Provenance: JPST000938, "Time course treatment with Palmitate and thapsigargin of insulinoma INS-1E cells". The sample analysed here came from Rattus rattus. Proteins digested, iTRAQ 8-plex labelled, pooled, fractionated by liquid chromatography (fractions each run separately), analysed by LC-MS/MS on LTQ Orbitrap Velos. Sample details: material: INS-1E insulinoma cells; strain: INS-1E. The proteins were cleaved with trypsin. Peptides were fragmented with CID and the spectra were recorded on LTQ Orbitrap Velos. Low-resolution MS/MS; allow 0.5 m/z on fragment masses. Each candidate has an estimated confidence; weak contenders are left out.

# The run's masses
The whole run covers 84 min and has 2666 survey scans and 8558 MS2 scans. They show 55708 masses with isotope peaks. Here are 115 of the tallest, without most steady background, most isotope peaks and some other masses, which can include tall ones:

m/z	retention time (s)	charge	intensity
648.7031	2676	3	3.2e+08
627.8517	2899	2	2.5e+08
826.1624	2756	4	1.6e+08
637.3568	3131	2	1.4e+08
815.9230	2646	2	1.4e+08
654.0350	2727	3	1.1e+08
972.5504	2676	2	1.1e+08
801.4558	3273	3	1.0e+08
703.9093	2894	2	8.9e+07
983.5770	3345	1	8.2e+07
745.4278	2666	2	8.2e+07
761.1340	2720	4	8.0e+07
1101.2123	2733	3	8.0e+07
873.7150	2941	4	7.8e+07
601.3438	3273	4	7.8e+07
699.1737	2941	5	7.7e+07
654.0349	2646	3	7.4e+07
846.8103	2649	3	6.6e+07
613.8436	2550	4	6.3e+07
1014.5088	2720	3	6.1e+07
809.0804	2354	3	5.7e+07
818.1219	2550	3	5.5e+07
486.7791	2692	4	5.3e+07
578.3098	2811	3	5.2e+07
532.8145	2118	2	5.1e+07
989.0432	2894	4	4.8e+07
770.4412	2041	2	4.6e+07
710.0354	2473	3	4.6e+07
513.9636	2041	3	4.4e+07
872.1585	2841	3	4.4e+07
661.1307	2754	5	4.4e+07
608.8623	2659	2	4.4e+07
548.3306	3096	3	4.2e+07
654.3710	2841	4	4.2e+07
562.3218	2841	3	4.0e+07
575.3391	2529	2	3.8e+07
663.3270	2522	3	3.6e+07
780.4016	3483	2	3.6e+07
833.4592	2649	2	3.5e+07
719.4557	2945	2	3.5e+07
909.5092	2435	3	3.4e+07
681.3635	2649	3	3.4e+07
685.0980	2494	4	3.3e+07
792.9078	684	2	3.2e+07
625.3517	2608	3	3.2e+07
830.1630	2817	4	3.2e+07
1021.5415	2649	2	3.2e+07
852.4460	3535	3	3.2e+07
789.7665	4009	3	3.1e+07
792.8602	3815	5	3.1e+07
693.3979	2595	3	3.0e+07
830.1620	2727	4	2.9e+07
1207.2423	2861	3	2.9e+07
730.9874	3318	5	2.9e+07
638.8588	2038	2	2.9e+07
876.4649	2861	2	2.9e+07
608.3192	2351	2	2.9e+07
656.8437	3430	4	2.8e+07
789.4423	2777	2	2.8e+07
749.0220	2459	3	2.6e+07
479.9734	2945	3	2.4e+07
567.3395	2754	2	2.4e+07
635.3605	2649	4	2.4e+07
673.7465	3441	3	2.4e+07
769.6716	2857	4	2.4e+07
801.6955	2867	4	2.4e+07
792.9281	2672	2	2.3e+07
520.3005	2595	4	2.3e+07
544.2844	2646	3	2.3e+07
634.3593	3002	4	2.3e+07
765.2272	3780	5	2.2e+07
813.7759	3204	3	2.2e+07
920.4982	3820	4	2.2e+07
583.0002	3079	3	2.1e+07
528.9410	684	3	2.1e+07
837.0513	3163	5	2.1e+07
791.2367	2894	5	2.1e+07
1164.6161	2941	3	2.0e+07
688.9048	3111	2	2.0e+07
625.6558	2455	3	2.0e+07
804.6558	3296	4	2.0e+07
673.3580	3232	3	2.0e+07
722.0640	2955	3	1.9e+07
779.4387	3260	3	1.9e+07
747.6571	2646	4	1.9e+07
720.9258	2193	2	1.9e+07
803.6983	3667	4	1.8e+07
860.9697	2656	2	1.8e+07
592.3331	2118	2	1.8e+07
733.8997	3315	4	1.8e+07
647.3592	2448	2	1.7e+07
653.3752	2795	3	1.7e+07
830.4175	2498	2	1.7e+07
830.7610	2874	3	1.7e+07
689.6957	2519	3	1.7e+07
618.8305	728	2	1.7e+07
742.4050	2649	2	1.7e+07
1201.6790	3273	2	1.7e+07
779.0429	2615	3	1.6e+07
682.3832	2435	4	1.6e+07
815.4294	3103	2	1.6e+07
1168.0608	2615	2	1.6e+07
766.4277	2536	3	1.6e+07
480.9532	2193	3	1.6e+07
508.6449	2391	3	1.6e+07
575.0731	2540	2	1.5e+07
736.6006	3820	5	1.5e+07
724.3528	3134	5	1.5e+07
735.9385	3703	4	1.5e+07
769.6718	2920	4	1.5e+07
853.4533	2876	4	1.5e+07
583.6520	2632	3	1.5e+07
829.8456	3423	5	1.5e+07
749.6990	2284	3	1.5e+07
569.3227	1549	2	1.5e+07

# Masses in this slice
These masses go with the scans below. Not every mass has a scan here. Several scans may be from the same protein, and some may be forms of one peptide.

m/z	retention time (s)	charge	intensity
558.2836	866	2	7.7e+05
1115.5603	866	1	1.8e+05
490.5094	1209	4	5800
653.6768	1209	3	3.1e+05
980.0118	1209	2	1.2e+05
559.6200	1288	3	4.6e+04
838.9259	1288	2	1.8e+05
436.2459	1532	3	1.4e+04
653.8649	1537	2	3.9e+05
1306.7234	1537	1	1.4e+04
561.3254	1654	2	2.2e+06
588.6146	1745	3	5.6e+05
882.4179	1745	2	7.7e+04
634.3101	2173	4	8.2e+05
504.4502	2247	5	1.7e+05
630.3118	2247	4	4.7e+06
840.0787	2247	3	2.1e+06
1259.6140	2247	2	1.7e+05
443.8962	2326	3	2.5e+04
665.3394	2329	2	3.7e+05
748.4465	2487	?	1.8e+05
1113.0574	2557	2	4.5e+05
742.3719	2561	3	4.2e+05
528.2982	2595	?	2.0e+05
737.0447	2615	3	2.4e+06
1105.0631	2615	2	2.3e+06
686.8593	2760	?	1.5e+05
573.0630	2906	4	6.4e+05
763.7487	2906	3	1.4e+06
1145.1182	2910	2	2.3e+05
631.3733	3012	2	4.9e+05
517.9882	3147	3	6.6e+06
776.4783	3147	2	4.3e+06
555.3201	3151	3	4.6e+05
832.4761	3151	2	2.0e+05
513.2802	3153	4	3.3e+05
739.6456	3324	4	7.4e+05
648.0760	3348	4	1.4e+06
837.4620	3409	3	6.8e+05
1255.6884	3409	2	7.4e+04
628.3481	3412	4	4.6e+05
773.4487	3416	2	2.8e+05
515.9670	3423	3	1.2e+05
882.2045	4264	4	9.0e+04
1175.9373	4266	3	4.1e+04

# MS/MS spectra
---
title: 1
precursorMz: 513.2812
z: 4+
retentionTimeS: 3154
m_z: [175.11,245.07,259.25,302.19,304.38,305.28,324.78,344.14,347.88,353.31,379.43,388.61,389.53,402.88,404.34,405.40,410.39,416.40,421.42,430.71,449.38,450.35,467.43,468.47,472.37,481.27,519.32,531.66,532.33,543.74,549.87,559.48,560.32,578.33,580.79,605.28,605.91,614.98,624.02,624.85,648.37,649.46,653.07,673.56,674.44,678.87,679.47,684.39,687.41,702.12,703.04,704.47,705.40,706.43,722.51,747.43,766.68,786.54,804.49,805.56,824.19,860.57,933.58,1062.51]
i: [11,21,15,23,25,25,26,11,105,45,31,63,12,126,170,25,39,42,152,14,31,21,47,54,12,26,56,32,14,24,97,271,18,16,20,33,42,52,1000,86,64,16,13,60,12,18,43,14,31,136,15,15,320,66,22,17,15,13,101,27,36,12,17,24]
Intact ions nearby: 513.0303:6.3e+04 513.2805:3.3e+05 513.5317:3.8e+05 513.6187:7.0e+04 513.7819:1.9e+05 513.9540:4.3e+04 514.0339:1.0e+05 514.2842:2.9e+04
Assigned peaks:
304.38  y2^2
347.88  y3^2
421.42  y4^2
559.48  y6^2
624.02  y7^2
673.56  y8^2
702.12  y9^2
824.19  y11^2
549.87  y11^3
404.34  b1
519.32  b2
648.37  b3
705.40  b4
804.49  b5
402.88  b5^2
467.43  b6^2
1062.51  b7
605.28  b8^2
722.51  b10^2
687.41  b4-H2O
405.40  b1+i
649.46  b3+i
706.43  b4+i
805.56  b5+i
Best hit: [iTRAQ8plex]-VDEGVEEFFSK[iTRAQ8plex]R [high]
From: Capping protein regulator and myosin 1 linker 2 (Carmil2, A0A8I6AF10, Rattus norvegicus)

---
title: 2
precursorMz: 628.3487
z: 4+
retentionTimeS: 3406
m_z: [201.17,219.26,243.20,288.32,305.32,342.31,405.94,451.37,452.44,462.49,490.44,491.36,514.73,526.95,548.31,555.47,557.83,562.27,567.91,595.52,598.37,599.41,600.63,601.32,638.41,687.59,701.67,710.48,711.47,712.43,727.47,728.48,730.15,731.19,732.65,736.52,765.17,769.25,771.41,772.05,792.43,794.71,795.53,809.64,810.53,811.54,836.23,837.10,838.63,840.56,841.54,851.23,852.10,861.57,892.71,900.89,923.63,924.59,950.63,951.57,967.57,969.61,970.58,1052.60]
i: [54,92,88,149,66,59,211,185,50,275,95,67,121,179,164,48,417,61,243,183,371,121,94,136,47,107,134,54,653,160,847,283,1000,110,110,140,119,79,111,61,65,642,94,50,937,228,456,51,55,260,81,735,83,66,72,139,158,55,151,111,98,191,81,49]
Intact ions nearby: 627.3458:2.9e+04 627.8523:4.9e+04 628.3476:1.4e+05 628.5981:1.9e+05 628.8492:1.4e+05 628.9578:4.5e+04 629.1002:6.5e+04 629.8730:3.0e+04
Assigned peaks:
288.32  y2
451.37  y3
598.37  y4
727.47  y5
840.56  y6
969.61  y7
701.67  y8^2
730.15  y9^2
794.71  y10^2
851.23  y11^2
567.91  y11^3
900.89  y12^2
548.31  b3
711.47  b4
810.53  b5
923.63  b6
1052.60  b7
555.47  b8^2
771.41  b9^2
836.23  b10^2
892.71  b11^2
710.48  y5-NH3
792.43  b5-H2O
452.44  y3+i
599.41  y4+i
712.43  b4+i
728.48  y5+i
811.54  b5+i
841.54  y6+i
924.59  b6+i
970.58  y7+i
Best hit: [iTRAQ8plex]-ADGYVLEGK[iTRAQ8plex]ELEFYLR [high]
From: Small ribosomal subunit protein eS8 (Rps8, P62243, Rattus norvegicus)

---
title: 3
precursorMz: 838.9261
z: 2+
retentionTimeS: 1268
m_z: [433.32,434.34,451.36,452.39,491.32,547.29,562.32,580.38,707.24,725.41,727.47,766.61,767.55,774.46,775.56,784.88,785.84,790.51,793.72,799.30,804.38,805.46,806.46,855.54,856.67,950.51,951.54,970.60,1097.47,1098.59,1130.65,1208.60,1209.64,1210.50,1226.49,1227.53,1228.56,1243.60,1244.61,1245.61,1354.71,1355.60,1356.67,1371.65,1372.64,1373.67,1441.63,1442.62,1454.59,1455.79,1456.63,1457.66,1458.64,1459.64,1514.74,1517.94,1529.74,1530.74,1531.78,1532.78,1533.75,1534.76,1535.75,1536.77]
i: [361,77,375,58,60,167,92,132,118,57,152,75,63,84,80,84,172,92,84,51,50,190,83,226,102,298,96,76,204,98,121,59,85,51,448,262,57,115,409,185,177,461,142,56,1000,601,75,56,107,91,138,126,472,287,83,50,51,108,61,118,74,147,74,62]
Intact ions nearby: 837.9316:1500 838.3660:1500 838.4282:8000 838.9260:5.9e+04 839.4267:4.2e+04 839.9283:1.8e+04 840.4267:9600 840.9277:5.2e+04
Assigned peaks:
451.36  y1
580.38  y2
727.47  y3
855.54  y4
970.60  y5
1130.65  y6
1244.61  y7
433.32  b1
547.29  b2
707.24  b3
950.51  b5
1097.47  b6
1226.49  b7
562.32  y2-H2O
804.38  b4-H2O
805.46  b4-NH3
1208.60  b7-H2O
1209.64  b7-NH3
452.39  y1+i
806.46  b4-NH3+i
856.67  y4+i
951.54  b5+i
1098.59  b6+i
1210.50  b7-NH3+i
1227.53  b7+i
1245.61  y7+i
Best hit: [iTRAQ8plex]-QNC[Carbamidomethyl]DQFEK[iTRAQ8plex] [high]
From: Albumin (ALB, P02769, Bos taurus), a common contaminant

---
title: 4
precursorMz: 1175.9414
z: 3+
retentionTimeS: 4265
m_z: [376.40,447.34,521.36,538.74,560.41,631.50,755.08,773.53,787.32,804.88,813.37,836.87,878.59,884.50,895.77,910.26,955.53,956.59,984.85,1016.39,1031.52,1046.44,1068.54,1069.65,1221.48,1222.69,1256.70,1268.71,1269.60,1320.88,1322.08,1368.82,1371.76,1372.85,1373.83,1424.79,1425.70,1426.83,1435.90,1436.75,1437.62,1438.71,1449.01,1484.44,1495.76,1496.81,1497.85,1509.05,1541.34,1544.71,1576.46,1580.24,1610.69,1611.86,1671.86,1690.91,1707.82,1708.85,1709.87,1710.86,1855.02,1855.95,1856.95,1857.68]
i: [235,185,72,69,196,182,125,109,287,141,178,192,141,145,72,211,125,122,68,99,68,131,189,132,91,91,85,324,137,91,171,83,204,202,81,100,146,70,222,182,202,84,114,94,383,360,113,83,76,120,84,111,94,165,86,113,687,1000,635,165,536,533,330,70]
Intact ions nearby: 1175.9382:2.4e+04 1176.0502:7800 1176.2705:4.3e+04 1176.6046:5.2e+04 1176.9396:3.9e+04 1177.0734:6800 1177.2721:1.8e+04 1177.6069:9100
Assigned peaks:
521.36  y3
813.37  y5
884.50  y6
955.53  y7
1068.54  y8
1268.71  y10
1424.79  y12
1495.76  y13
1610.69  y14
1707.82  y15
1855.02  y16
1046.44  y18^2
376.40  b1
447.34  b2
560.41  b3
631.50  b4
1320.88  b11
1435.90  b12
787.32  b13^2
1671.86  b14
910.26  b15^2
1016.39  b17^2
1322.08  b24^2
1069.65  y8+i
1269.60  y10+i
1436.75  b12+i
1496.81  y13+i
1855.95  y16+i
Best hit: [iTRAQ8plex]-AALAGGTTM[Oxidation]ILDHVFPDAGVSLLAAYEQW[Dioxidation]R [fairly high]
From: Dihydropyrimidinase-related protein 4 (Dpysl4, Q62951, Rattus norvegicus)

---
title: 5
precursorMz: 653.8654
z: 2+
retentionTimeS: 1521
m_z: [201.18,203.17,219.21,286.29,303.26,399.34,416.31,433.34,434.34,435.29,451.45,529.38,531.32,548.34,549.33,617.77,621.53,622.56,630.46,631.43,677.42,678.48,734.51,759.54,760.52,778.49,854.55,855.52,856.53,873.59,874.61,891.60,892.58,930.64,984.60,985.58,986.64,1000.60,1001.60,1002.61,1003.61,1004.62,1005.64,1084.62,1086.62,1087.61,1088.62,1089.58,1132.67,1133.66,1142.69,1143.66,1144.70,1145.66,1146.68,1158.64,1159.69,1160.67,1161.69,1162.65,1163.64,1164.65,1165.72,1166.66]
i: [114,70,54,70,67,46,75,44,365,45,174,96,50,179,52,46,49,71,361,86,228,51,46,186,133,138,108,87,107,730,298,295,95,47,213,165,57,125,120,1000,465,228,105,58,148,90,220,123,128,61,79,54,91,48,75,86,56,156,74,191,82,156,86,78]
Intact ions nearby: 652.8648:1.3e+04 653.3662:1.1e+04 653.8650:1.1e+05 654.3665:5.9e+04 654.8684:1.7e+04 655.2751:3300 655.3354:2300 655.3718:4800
Assigned peaks:
303.26  y2
416.31  y3
529.38  y4
630.46  y5
759.54  y6
873.59  y7
434.34  b1
548.34  b2
677.42  b3
778.49  b4
891.60  b5
1132.67  b7
286.29  y2-NH3
399.34  y3-NH3
856.53  y7-NH3
531.32  b2-NH3
435.29  b1+i
549.33  b2+i
631.43  y5+i
678.48  b3+i
874.61  y7+i
892.58  b5+i
1133.66  b7+i
Best hit: [iTRAQ8plex]-ENETLIQR [high]
From: Parafibromin (Cdc73, Q4V8C8, Rattus norvegicus)

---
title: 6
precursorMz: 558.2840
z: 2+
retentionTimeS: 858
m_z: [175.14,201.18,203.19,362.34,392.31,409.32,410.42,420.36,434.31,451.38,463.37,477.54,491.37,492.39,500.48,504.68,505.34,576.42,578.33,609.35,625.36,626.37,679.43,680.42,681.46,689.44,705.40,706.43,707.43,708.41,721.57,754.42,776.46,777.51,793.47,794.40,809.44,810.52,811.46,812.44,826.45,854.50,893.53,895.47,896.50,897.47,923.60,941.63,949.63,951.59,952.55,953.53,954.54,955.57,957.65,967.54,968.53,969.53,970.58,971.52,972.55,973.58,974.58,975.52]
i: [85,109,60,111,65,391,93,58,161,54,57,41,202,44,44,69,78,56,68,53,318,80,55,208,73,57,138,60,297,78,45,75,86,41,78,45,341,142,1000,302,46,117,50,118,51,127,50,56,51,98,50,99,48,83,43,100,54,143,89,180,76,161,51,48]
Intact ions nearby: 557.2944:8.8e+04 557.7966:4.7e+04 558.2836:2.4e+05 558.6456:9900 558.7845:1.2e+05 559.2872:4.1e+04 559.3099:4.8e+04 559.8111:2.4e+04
Assigned peaks:
175.14  y1
409.32  y3
625.36  y5
754.42  y6
362.34  b1
491.37  b2
578.33  b3
707.43  b4
854.50  b5
941.63  b6
392.31  y3-NH3
689.44  b4-H2O
923.60  b6-H2O
463.37  a2
679.43  a4
826.45  a5
410.42  y3+i
492.39  b2+i
626.37  y5+i
708.41  b4+i
Best hit: [iTRAQ8plex]-GESEFSR [high]
From: DNA repair protein SWI5 homolog (Swi5, A0A8L2QIG3, Rattus norvegicus)

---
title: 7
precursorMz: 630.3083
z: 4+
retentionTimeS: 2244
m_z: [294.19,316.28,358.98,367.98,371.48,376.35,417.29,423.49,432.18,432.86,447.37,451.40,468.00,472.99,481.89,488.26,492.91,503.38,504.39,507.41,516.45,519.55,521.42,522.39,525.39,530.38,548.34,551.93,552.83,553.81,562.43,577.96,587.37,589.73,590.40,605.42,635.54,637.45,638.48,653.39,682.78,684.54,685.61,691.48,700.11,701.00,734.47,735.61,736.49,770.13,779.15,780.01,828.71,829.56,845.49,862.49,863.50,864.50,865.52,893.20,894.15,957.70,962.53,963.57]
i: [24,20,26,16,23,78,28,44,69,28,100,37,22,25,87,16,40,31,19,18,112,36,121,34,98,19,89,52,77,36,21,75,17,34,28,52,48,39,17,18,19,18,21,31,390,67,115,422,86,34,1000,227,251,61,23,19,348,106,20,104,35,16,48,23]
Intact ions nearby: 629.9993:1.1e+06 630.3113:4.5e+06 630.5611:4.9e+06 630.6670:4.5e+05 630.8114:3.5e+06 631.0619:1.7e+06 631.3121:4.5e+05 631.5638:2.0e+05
Assigned peaks:
521.42  y9^2
577.96  y10^2
635.54  y11^2
700.11  y12^2
735.61  y13^2
779.15  y14^2
828.71  y15^2
893.20  y16^2
376.35  b1
447.37  b2
548.34  b3
605.42  b4
734.47  b5
863.50  b6
962.53  b7
481.89  b7^2
525.39  b8^2
845.49  b6-H2O
864.50  b6+i
963.57  b7+i
Best hit: [iTRAQ8plex]-AATGEEVSAEDLGGADLHC[Carbamidomethyl]RR [high]
From: Methylcrotonoyl-CoA carboxylase beta chain, mitochondrial (Mccc2, Q5XIT9, Rattus norvegicus)

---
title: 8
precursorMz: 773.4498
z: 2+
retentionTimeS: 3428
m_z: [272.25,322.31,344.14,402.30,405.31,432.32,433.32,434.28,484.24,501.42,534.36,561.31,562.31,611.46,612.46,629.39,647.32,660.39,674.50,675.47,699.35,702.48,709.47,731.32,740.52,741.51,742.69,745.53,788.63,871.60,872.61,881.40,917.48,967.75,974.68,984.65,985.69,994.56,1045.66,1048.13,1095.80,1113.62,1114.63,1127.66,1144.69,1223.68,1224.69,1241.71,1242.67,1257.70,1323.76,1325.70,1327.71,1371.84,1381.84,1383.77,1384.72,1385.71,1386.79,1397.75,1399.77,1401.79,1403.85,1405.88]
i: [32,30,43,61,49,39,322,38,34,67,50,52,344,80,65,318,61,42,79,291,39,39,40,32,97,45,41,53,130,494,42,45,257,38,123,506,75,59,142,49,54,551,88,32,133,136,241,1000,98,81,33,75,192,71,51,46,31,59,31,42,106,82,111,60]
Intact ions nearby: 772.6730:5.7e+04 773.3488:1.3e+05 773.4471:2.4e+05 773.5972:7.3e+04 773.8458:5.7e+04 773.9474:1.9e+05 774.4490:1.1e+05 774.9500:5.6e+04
Assigned peaks:
402.30  y3
501.42  y4
629.39  y5
871.60  y7
984.65  y8
1113.62  y9
433.32  b1
562.31  b2
675.47  b3
788.63  b4
917.48  b5
1045.66  b6
1144.69  b7
1257.70  b8
1371.84  b9
272.25  y2-NH3
740.52  y6-H2O
1095.80  y9-H2O
1127.66  b7-NH3
405.31  a1
534.36  a2
434.28  b1+i
872.61  y7+i
985.69  y8+i
1114.63  y9+i
Best hit: [iTRAQ8plex]-QEILEQVLNR [high]
From: FA complementation group I (Fanci, D3Z840, Rattus norvegicus)

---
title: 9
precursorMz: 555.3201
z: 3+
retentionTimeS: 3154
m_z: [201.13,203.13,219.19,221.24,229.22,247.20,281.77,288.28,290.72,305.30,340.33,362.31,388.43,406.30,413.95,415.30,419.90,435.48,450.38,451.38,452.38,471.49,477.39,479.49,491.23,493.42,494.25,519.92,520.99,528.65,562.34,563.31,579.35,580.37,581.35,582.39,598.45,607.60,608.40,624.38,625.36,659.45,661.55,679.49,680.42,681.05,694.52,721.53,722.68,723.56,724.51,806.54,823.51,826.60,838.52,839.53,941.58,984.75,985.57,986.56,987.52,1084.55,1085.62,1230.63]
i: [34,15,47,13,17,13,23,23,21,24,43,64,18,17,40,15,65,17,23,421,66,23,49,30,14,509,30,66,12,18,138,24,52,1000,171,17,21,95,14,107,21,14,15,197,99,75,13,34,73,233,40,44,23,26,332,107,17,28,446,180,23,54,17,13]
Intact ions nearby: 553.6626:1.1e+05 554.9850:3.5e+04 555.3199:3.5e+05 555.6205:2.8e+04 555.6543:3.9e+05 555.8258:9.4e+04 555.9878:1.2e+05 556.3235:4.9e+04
Assigned peaks:
451.38  y1
580.37  y2
290.72  y2^2
679.49  y3
340.33  y3^2
826.60  y4
413.95  y4^2
941.58  y5
471.49  y5^2
406.30  b1
477.39  b2
624.38  b3
723.56  b4
362.31  b4^2
838.52  b5
419.90  b5^2
985.57  b6
493.42  b6^2
1084.55  b7
607.60  b8^2
562.34  y2-H2O
598.45  b8-H2O^2
452.38  y1+i
563.31  y2-H2O+i
581.35  y2+i
625.36  b3+i
680.42  y3+i
724.51  b4+i
839.53  b5+i
986.56  b6+i
1085.62  b7+i
Best hit: [iTRAQ8plex]-TAFVDFVEK[iTRAQ8plex] [high]
From: EBF transcription factor 3 (Ebf3, A0ABK0LDH6, Rattus norvegicus)

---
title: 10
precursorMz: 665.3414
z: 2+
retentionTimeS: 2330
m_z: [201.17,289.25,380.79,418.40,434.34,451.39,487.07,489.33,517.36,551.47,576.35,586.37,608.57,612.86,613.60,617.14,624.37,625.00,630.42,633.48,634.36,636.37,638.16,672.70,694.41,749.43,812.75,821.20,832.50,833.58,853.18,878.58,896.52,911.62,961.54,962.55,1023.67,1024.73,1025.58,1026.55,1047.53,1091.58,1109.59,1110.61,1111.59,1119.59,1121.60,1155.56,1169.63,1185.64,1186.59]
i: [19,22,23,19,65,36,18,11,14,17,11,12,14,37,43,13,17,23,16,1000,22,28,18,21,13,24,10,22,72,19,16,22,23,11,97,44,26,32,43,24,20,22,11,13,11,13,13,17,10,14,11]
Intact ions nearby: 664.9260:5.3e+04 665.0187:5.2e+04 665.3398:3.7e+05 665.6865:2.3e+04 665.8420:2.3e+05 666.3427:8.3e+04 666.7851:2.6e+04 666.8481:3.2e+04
Assigned peaks:
636.37  y5
749.43  y6
896.52  y7
434.34  b1
1026.55  b6
878.58  y7-H2O
Best hit: [iTRAQ8plex]-EM[Oxidation]IFNAER [fairly high]
From: Amyloid beta precursor like protein 2 (Aplp2, P15943, Rattus norvegicus)

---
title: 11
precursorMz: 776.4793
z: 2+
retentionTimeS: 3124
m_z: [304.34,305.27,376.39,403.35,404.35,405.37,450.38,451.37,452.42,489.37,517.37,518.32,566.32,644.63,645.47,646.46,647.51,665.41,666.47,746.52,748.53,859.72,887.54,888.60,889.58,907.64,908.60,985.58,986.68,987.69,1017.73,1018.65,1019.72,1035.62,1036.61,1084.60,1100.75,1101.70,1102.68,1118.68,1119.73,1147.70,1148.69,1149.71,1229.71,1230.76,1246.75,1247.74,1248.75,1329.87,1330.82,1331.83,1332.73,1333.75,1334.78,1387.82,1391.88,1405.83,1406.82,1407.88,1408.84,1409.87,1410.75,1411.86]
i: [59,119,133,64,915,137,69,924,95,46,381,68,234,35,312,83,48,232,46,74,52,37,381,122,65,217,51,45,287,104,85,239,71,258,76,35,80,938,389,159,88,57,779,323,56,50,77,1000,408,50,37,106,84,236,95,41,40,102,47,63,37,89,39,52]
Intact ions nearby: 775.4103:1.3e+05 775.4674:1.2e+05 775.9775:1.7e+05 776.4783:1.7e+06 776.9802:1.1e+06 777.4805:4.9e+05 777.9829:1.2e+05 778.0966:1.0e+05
Assigned peaks:
451.37  y1
566.32  y2
665.41  y3
907.64  y5
1035.62  y6
1148.69  y7
404.35  b1
517.37  b2
645.47  b3
887.54  b5
986.68  b6
1101.70  b7
1018.65  y6-NH3
1084.60  b7-NH3
376.39  a1
489.37  a2
746.52  a4
405.37  b1+i
452.42  y1+i
646.46  b3+i
666.47  y3+i
888.60  b5+i
908.60  y5+i
987.69  b6+i
1019.72  y6-NH3+i
1036.61  y6+i
1102.68  b7+i
1149.71  y7+i
Best hit: [iTRAQ8plex]-VIQEIVDK[iTRAQ8plex] [high]
From: RNA-binding protein FXR1 (Fxr1, Q5XI81, Rattus norvegicus)

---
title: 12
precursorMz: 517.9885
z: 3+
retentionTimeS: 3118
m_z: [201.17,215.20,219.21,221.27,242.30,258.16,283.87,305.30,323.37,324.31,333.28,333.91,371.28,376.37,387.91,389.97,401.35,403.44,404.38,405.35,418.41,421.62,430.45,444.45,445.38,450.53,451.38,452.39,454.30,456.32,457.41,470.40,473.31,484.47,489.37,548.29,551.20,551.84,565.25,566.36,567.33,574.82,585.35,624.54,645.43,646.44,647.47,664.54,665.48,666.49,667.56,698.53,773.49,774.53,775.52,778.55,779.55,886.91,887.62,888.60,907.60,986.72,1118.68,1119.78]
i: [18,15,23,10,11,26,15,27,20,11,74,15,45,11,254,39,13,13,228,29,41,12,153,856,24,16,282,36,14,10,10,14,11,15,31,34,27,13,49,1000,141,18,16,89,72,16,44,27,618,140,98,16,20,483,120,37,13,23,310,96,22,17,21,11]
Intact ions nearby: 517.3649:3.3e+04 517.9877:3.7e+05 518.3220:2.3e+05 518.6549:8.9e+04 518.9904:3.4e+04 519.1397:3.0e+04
The same neutral mass as scan 11, in a different charge state and at about the same time. The peaks in common include scan 11's b1, b3, b5, b6, y1, y2, y3 and y5.
Assigned peaks:
451.38  y1
566.36  y2
665.48  y3
333.28  y3^2
778.55  y4
389.97  y4^2
907.60  y5
404.38  b1
645.43  b3
774.53  b4
387.91  b4^2
887.62  b5
444.45  b5^2
986.72  b6
548.29  y2-H2O
647.47  y3-H2O
489.37  a2
405.35  b1+i
452.39  y1+i
567.33  y2+i
646.44  b3+i
666.49  y3+i
775.52  b4+i
779.55  y4+i
888.60  b5+i
Best hit: [iTRAQ8plex]-VIQEIVDK[iTRAQ8plex] [high]
From: RNA-binding protein FXR1 (Fxr1, Q5XI81, Rattus norvegicus)

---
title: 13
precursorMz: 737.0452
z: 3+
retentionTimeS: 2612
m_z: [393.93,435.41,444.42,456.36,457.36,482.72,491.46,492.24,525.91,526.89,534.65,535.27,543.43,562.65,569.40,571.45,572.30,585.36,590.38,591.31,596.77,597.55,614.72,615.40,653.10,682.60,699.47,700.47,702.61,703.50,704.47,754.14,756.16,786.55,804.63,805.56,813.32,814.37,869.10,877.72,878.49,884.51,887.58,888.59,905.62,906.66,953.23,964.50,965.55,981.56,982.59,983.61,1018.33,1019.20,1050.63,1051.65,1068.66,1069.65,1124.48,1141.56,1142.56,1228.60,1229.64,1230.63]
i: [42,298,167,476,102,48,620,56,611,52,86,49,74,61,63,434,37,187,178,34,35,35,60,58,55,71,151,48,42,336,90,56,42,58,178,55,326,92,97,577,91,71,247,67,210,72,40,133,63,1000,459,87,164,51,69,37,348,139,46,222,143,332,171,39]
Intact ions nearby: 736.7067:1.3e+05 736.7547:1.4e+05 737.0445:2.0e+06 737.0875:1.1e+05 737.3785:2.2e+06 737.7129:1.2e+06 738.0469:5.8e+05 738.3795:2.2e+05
Assigned peaks:
456.36  y4
585.36  y5
699.47  y6
884.51  y8
981.56  y9
491.46  y9^2
1141.56  y10
571.45  y10^2
653.10  y11^2
754.14  y13^2
590.38  b3
804.63  b5
905.62  b6
1068.66  b7
1228.60  b8
756.16  b11^2
877.72  b13^2
1018.33  b16^2
786.55  b5-H2O
887.58  b6-H2O
1050.63  b7-H2O
703.50  b4 or y12^2
813.32  b12^2 or y7
457.36  y4+i
591.31  b3+i
700.47  y6+i
805.56  b5+i
888.59  b6-H2O+i
906.66  b6+i
1051.65  b7-H2O+i
1069.65  b7+i
1142.56  y10+i
1229.64  b8+i
Best hit: [iTRAQ8plex]-GEVITTYC[Carbamidomethyl]PANNEPIAR [high]
From: Alpha-aminoadipic semialdehyde dehydrogenase (Aldh7a1, Q64057, Rattus norvegicus)

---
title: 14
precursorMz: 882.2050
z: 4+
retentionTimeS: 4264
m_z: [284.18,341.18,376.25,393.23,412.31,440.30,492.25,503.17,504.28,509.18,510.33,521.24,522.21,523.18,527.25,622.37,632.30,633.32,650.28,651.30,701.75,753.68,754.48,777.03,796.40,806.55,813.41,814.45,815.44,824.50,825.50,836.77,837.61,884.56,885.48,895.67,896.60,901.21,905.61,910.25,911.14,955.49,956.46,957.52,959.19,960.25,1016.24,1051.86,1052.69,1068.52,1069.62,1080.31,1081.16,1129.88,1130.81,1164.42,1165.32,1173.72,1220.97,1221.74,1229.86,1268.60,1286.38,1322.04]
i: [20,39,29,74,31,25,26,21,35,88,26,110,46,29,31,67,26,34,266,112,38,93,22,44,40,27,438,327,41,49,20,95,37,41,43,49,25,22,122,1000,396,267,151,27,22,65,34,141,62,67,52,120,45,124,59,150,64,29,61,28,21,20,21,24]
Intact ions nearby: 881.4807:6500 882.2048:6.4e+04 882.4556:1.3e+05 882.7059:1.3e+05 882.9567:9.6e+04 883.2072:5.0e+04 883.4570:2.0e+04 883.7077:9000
Assigned peaks:
393.23  y2
521.24  y3
650.28  y4
813.41  y5
884.56  y6
955.49  y7
1068.52  y8
1268.60  y10
376.25  b1
836.77  b14^2
910.25  b15^2
1016.24  b17^2
1051.86  b18^2
1080.31  b19^2
1129.88  b20^2
1229.86  b22^2
1286.38  b23^2
504.28  y3-NH3
632.30  y4-H2O
633.32  y4-NH3
796.40  y5-NH3
1164.42  b21-H2O^2
522.21  y3+i
651.30  y4+i
956.46  y7+i
1069.62  y8+i
Best hit: [iTRAQ8plex]-AALAGGTTM[Oxidation]ILDHVFPDAGVSLLAAYEQW[Dioxidation]R [very low]
From: Dihydropyrimidinase-related protein 4 (Dpysl4, Q62951, Rattus norvegicus), if the peptide is right

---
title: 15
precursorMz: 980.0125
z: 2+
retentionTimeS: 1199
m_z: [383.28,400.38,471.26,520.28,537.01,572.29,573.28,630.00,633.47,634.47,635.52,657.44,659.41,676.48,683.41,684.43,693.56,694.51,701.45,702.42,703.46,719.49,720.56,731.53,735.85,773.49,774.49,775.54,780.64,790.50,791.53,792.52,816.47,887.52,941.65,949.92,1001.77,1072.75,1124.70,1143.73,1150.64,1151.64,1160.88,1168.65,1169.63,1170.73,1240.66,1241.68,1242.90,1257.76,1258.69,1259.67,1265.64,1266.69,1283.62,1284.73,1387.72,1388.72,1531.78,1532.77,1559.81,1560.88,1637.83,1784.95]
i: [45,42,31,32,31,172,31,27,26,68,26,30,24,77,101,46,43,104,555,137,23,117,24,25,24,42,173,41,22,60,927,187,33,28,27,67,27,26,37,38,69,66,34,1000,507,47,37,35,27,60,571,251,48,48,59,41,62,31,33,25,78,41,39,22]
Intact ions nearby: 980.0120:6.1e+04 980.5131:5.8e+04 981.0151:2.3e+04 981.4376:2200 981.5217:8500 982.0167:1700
Assigned peaks:
400.38  y3
471.26  y4
572.29  y5
701.45  y6
816.47  y7
887.52  y8
1168.65  y11
1283.62  y12
520.28  b2
676.48  b3
791.53  b4
1072.75  b7
1143.73  b8
1258.69  b9
1387.72  b10
694.51  b10^2
1559.81  b12
1784.95  b14
383.28  y3-NH3
683.41  y6-H2O
1150.64  y11-H2O
1265.64  y12-H2O
1266.69  y12-NH3
659.41  b3-NH3
773.49  b4-H2O
774.49  b4-NH3
1240.66  b9-H2O
1531.78  a12
573.28  y5+i
702.42  y6+i
775.54  b4-NH3+i
792.52  b4+i
1169.63  y11+i
1259.67  b9+i
1284.73  y12+i
1388.72  b10+i
1560.88  b12+i
Best hit: [iTRAQ8plex]-SQRDPLAADETAPQR [high]
From: Protein LTV1 homolog (Ltv1, Q68FR7, Rattus norvegicus)

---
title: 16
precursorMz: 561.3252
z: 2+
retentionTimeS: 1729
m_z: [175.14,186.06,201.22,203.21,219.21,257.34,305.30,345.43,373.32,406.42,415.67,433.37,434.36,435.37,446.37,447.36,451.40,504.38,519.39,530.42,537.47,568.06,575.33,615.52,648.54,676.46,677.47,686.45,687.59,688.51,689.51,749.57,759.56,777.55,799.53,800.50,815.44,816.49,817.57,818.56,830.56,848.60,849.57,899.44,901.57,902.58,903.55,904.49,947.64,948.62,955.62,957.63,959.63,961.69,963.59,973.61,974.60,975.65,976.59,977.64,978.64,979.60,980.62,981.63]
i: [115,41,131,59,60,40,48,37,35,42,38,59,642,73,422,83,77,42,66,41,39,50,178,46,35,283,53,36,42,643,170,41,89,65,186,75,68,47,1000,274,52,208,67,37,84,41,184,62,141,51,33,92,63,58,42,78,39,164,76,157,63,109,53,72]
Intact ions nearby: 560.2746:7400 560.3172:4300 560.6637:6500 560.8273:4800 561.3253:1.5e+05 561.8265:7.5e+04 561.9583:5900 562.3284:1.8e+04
Assigned peaks: no assignments
Best hit: no peptide assigned

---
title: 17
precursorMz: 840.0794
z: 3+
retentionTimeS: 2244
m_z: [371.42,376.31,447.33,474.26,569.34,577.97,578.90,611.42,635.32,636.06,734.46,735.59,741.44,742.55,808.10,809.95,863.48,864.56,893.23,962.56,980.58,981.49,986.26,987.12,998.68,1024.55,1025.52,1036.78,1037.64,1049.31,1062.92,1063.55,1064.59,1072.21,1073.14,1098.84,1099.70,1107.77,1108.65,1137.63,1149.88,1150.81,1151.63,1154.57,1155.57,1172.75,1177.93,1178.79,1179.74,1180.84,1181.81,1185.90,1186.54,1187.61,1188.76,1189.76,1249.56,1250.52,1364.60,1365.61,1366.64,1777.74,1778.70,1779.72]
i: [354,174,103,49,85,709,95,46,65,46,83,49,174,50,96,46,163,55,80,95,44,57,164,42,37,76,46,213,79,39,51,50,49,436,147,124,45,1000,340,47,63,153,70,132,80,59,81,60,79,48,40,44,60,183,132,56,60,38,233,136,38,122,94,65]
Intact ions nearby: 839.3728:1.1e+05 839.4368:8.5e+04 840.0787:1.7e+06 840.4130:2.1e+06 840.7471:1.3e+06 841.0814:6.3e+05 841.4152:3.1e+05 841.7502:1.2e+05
Same neutral mass as scan 7, at another charge and at about the same time. Shared peaks include that scan's b1, b2, b5, b6, b7, y10^2, y11^2 and y16^2.
Assigned peaks:
741.44  y5
371.42  y5^2
1154.57  y10
577.97  y10^2
635.32  y11^2
893.23  y16^2
986.26  y18^2
1036.78  y19^2
1072.21  y20^2
376.31  b1
447.33  b2
734.46  b5
863.48  b6
962.56  b7
1249.56  b10
1364.60  b11
1777.74  b16
1172.75  b20^2
474.26  y3-NH3
611.42  y4-NH3
1024.55  y9-NH3
1137.63  y10-NH3
742.55  y5+i
864.56  b6+i
1025.52  y9-NH3+i
1155.57  y10+i
1250.52  b10+i
1365.61  b11+i
1778.70  b16+i
Best hit: [iTRAQ8plex]-AATGEEVSAEDLGGADLHC[Carbamidomethyl]RR [high]
From: Methylcrotonoyl-CoA carboxylase beta chain, mitochondrial (Mccc2, Q5XIT9, Rattus norvegicus)

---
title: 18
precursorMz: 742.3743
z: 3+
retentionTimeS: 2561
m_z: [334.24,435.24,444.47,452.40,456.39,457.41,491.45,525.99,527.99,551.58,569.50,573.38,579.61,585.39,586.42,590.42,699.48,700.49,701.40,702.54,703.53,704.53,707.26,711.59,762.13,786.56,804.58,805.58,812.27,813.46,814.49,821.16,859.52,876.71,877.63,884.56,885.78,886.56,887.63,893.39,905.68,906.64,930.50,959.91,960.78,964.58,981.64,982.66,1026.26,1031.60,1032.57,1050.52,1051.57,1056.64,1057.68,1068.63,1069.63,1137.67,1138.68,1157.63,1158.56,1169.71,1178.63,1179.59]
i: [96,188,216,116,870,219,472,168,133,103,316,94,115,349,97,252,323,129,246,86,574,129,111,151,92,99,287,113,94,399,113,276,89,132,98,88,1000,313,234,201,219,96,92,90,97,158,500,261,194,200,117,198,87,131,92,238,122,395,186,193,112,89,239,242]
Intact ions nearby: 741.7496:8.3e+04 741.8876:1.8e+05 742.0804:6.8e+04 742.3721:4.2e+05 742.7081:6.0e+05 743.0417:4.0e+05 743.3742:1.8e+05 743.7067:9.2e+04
Relative to scan 13, this peptide measures about 15.99 Da heavier. Recurring here: that scan's b3, b5, b6, b7, y4, y5, y6 and y8. Moved by the same mass, divided by the ion's charge: scan 13's b13^2 to 885.78, b16^2 to 1026.26, y10 to 1157.63, y10^2 to 579.61, y13^2 to 762.13.
Assigned peaks:
456.39  y4
585.39  y5
699.48  y6
813.46  y7
884.56  y8
1157.63  y10
579.61  y10^2
711.59  y12^2
762.13  y13^2
491.45  b2
590.42  b3
703.53  b4
804.58  b5
905.68  b6
1068.63  b7
821.16  b12^2
885.78  b13^2
1026.26  b16^2
786.56  b5-H2O
981.64  b15-H2O^2
334.24  a1
457.41  y4+i
586.42  y5+i
700.49  y6+i
704.53  b4+i
805.58  b5+i
814.49  y7+i
906.64  b6+i
1069.63  b7+i
1158.56  y10+i
Best hit: [iTRAQ8plex]-GEVITTYC[Carbamidomethyl]P[Oxidation]ANNEPIAR [fairly high]
From: Alpha-aminoadipic semialdehyde dehydrogenase (Aldh7a1, Q64057, Rattus norvegicus)

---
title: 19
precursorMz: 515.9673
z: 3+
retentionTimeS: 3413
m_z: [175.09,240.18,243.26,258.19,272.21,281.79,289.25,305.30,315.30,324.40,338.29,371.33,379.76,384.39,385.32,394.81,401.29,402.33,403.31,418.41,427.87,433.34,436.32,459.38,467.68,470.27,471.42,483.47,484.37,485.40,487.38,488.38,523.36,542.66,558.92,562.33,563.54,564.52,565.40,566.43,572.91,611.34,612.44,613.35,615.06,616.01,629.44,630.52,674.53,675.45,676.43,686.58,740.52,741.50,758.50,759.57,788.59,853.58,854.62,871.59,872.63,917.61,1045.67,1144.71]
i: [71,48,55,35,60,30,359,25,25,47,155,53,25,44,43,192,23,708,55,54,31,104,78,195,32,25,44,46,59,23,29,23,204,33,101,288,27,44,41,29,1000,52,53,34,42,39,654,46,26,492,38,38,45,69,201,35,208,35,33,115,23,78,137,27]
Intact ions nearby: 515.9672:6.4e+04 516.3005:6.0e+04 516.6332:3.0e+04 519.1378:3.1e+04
Same neutral mass as scan 8, in a different charge state and at about the same time. Recurring here: scan 8's b2, b3, b4, b5, b6, b7, y3 and y7.
Assigned peaks:
289.25  y2
402.33  y3
315.30  y5^2
758.50  y6
379.76  y6^2
871.59  y7
436.32  y7^2
433.34  b1
562.33  b2
675.45  b3
338.29  b3^2
788.59  b4
394.81  b4^2
917.61  b5
459.38  b5^2
1045.67  b6
523.36  b6^2
1144.71  b7
572.91  b7^2
686.58  b9^2
272.21  y2-NH3
612.44  y5-NH3
740.52  y6-H2O
741.50  y6-NH3
853.58  y7-H2O
629.44  y5 or b8^2
403.31  y3+i
676.43  b3+i
759.57  y6+i
872.63  y7+i
Best hit: [iTRAQ8plex]-QEILEQVLNR [high]
From: FA complementation group I (Fanci, D3Z840, Rattus norvegicus)

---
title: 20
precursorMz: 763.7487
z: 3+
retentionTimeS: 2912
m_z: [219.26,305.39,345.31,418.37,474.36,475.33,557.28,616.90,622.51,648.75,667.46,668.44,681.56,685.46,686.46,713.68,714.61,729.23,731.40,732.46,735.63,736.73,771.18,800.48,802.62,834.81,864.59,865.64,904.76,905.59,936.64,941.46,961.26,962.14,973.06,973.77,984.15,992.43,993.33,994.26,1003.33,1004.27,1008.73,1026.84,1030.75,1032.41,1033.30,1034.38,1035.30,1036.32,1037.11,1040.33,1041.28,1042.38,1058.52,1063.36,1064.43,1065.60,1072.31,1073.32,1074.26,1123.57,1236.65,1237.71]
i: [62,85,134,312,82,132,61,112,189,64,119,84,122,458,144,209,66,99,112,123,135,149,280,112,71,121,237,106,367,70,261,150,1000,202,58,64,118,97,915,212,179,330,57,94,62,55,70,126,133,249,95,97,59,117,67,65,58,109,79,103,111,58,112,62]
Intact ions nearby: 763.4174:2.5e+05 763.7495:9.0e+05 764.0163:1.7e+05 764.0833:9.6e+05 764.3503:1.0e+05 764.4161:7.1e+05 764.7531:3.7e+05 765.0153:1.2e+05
Assigned peaks:
345.31  y3
474.36  y4
648.75  y8^2
834.81  y11^2
936.64  y13^2
418.37  b1
475.33  b2
622.51  b3
735.63  b4
771.18  b8^2
973.06  b11^2
1008.73  b12^2
1058.52  b13^2
731.40  y6-H2O
732.46  y6-NH3
713.68  y9^2 or b7^2
864.59  b5 or y7
Best hit: [iTRAQ8plex]-LGFLEEK[iTRAQ8plex]DQM[Oxidation]EAVR [high]
From: A-type potassium channel modulatory protein DPP6 (Dpp6, P46101, Rattus norvegicus)

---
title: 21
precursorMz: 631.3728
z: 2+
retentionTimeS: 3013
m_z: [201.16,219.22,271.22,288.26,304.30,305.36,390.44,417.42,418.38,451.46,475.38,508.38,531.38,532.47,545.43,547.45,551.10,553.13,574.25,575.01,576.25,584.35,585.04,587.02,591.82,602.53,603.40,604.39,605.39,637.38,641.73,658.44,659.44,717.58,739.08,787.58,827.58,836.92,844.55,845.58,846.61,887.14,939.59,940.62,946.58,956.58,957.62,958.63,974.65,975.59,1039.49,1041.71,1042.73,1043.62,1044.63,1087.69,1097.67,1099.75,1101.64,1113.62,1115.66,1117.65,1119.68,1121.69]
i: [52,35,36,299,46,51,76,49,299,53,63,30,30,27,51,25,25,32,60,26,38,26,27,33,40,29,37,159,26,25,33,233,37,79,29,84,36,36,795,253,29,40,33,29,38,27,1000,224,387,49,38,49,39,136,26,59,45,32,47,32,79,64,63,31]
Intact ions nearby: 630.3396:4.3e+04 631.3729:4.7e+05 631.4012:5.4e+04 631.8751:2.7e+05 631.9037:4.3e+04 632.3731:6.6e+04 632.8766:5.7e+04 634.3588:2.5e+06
Assigned peaks:
288.26  y2
417.42  y3
545.43  y4
658.44  y5
787.58  y6
844.55  y7
418.38  b1
475.38  b2
604.39  b3
717.58  b4
974.65  b6
1087.69  b7
271.22  y2-NH3
956.58  b6-H2O
957.62  b6-NH3
390.44  a1
946.58  a6
605.39  b3+i
659.44  y5+i
958.63  b6-NH3+i
975.59  b6+i
Best hit: [iTRAQ8plex]-LGELQELR [high]
From: Hook microtubule-tethering protein 2 (Hook2, A0ABK0LU36, Rattus norvegicus)

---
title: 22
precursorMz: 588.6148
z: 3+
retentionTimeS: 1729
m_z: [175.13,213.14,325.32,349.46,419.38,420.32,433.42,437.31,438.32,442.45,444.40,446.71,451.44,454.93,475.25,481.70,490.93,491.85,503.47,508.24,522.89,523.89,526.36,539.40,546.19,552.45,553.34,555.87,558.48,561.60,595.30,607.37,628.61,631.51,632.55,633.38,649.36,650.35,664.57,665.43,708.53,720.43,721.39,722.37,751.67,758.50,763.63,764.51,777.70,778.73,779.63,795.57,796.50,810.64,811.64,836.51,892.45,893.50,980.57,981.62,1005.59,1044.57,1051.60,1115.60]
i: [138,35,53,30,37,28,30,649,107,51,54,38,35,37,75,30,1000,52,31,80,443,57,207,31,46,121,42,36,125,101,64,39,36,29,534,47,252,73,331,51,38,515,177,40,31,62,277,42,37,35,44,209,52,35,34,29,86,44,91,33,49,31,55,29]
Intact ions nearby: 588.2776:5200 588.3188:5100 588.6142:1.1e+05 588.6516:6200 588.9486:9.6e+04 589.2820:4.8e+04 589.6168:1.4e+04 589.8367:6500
Assigned peaks:
175.13  y1
437.31  y3
552.45  y4
649.36  y5
325.32  y5^2
720.43  y6
892.45  y8
446.71  y8^2
1044.57  b6
522.89  b6^2
1115.60  b7
558.48  b7^2
664.57  b9^2
795.57  b11^2
708.53  b3-NH3
433.42  a1
438.32  y3+i
553.34  y4+i
650.35  y5+i
721.39  y6+i
893.50  y8+i
Best hit: [iTRAQ8plex]-RYTM[Oxidation]GDAPDFDR [high]
From: Glutathione S-transferase Mu 7 (Gstm7, P08009, Rattus norvegicus)

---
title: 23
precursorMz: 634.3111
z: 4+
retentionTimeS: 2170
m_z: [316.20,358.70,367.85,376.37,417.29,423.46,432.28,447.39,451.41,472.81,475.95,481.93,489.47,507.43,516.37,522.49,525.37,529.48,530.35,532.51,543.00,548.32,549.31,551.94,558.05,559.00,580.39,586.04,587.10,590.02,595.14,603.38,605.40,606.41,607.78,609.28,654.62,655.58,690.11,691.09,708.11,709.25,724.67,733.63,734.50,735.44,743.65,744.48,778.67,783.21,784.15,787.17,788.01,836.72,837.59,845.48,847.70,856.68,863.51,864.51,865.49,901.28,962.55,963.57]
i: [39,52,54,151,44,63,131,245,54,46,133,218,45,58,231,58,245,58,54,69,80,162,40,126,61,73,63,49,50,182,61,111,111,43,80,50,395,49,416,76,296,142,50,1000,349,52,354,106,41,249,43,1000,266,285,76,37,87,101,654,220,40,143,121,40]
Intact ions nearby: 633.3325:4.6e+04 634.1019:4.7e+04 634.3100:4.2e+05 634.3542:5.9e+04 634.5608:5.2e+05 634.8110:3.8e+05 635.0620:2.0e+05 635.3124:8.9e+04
Relative to scan 17, the neutral mass is about 16.00 Da heavier. Shared peaks include scan 17's b1, b2, b6 and b7. Shifted by that mass, divided by the ion's charge: scan 17's y10^2 to 586.04, y16^2 to 901.28.
Assigned peaks:
586.04  y10^2
708.11  y12^2
743.65  y13^2
787.17  y14^2
836.72  y15^2
901.28  y16^2
376.37  b1
447.39  b2
548.32  b3
605.40  b4
863.51  b6
962.55  b7
481.93  b7^2
845.48  b6-H2O
525.37  b8^2 or y14^3
549.31  b3+i
606.41  b4+i
864.51  b6+i
963.57  b7+i
Best hit: [iTRAQ8plex]-AATGEEVSAEDLGGADLH[Oxidation]C[Carbamidomethyl]RR [low]
From: Methylcrotonoyl-CoA carboxylase beta chain, mitochondrial (Mccc2, Q5XIT9, Rattus norvegicus), if the peptide is right

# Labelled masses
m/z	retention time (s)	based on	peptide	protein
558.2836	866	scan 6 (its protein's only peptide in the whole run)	[iTRAQ8plex]-GESEFSR	Swi5 (rests on one peptide)
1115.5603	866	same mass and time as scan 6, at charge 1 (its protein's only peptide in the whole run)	[iTRAQ8plex]-GESEFSR	Swi5 (rests on one peptide)
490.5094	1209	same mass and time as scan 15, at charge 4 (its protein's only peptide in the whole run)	[iTRAQ8plex]-SQRDPLAADETAPQR	Ltv1 (rests on one peptide)
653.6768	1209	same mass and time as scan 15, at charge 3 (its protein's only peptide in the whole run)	[iTRAQ8plex]-SQRDPLAADETAPQR	Ltv1 (rests on one peptide)
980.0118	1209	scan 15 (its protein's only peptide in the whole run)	[iTRAQ8plex]-SQRDPLAADETAPQR	Ltv1 (rests on one peptide)
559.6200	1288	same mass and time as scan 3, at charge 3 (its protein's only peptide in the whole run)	[iTRAQ8plex]-QNC[Carbamidomethyl]DQFEK[iTRAQ8plex]	ALB of Bos taurus, a contaminant (rests on one peptide)
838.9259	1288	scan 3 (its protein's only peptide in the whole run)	[iTRAQ8plex]-QNC[Carbamidomethyl]DQFEK[iTRAQ8plex]	ALB of Bos taurus, a contaminant (rests on one peptide)
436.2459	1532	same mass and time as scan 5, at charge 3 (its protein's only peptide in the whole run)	[iTRAQ8plex]-ENETLIQR	Cdc73 (rests on one peptide)
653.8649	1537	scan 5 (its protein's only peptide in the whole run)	[iTRAQ8plex]-ENETLIQR	Cdc73 (rests on one peptide)
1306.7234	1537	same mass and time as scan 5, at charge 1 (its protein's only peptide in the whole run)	[iTRAQ8plex]-ENETLIQR	Cdc73 (rests on one peptide)
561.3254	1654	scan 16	unknown	-
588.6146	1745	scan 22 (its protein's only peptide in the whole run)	[iTRAQ8plex]-RYTM[Oxidation]GDAPDFDR	Gstm7 (rests on one peptide)
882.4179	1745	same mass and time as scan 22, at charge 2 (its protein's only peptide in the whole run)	[iTRAQ8plex]-RYTM[Oxidation]GDAPDFDR	Gstm7 (rests on one peptide)
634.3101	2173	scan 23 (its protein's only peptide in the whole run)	[iTRAQ8plex]-AATGEEVSAEDLGGADLH[Oxidation]C[Carbamidomethyl]RR (uncertain)	Mccc2, if the peptide is right (rests on one peptide)
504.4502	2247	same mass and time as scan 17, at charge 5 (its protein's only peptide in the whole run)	[iTRAQ8plex]-AATGEEVSAEDLGGADLHC[Carbamidomethyl]RR	Mccc2 (rests on one peptide)
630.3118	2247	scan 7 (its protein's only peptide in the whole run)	[iTRAQ8plex]-AATGEEVSAEDLGGADLHC[Carbamidomethyl]RR	Mccc2 (rests on one peptide)
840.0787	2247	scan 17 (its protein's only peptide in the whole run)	[iTRAQ8plex]-AATGEEVSAEDLGGADLHC[Carbamidomethyl]RR	Mccc2 (rests on one peptide)
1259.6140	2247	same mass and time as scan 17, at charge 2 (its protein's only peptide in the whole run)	[iTRAQ8plex]-AATGEEVSAEDLGGADLHC[Carbamidomethyl]RR	Mccc2 (rests on one peptide)
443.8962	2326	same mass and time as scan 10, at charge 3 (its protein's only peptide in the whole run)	[iTRAQ8plex]-EM[Oxidation]IFNAER	Aplp2 (rests on one peptide)
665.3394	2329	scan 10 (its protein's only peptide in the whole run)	[iTRAQ8plex]-EM[Oxidation]IFNAER	Aplp2 (rests on one peptide)
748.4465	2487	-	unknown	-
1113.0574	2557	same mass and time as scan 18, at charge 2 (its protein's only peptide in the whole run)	[iTRAQ8plex]-GEVITTYC[Carbamidomethyl]P[Oxidation]ANNEPIAR	Aldh7a1 (rests on one peptide)
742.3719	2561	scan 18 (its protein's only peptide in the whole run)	[iTRAQ8plex]-GEVITTYC[Carbamidomethyl]P[Oxidation]ANNEPIAR	Aldh7a1 (rests on one peptide)
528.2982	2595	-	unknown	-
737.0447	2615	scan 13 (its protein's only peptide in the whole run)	[iTRAQ8plex]-GEVITTYC[Carbamidomethyl]PANNEPIAR	Aldh7a1 (rests on one peptide)
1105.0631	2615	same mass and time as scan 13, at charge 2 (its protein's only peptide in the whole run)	[iTRAQ8plex]-GEVITTYC[Carbamidomethyl]PANNEPIAR	Aldh7a1 (rests on one peptide)
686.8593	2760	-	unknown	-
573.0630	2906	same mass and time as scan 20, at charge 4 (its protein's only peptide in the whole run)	[iTRAQ8plex]-LGFLEEK[iTRAQ8plex]DQM[Oxidation]EAVR	Dpp6 (rests on one peptide)
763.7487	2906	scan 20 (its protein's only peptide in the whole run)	[iTRAQ8plex]-LGFLEEK[iTRAQ8plex]DQM[Oxidation]EAVR	Dpp6 (rests on one peptide)
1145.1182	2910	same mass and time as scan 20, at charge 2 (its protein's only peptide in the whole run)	[iTRAQ8plex]-LGFLEEK[iTRAQ8plex]DQM[Oxidation]EAVR	Dpp6 (rests on one peptide)
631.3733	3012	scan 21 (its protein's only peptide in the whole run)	[iTRAQ8plex]-LGELQELR	Hook2 (rests on one peptide)
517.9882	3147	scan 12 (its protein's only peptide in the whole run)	[iTRAQ8plex]-VIQEIVDK[iTRAQ8plex]	Fxr1 (rests on one peptide)
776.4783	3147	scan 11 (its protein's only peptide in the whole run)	[iTRAQ8plex]-VIQEIVDK[iTRAQ8plex]	Fxr1 (rests on one peptide)
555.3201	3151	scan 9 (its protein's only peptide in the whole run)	[iTRAQ8plex]-TAFVDFVEK[iTRAQ8plex]	Ebf3 (rests on one peptide)
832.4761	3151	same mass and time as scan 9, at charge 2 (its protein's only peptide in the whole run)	[iTRAQ8plex]-TAFVDFVEK[iTRAQ8plex]	Ebf3 (rests on one peptide)
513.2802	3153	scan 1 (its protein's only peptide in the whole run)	[iTRAQ8plex]-VDEGVEEFFSK[iTRAQ8plex]R	Carmil2 (rests on one peptide)
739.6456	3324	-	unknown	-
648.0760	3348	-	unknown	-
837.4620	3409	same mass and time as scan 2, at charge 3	[iTRAQ8plex]-ADGYVLEGK[iTRAQ8plex]ELEFYLR	Rps8
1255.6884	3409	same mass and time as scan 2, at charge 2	[iTRAQ8plex]-ADGYVLEGK[iTRAQ8plex]ELEFYLR	Rps8
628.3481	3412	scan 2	[iTRAQ8plex]-ADGYVLEGK[iTRAQ8plex]ELEFYLR	Rps8
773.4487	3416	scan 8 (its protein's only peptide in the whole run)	[iTRAQ8plex]-QEILEQVLNR	Fanci (rests on one peptide)
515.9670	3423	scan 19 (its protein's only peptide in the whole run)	[iTRAQ8plex]-QEILEQVLNR	Fanci (rests on one peptide)
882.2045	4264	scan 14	[iTRAQ8plex]-AALAGGTTM[Oxidation]ILDHVFPDAGVSLLAAYEQW[Dioxidation]R (only a guess)	Dpysl4, if the peptide is right
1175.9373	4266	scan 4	[iTRAQ8plex]-AALAGGTTM[Oxidation]ILDHVFPDAGVSLLAAYEQW[Dioxidation]R	Dpysl4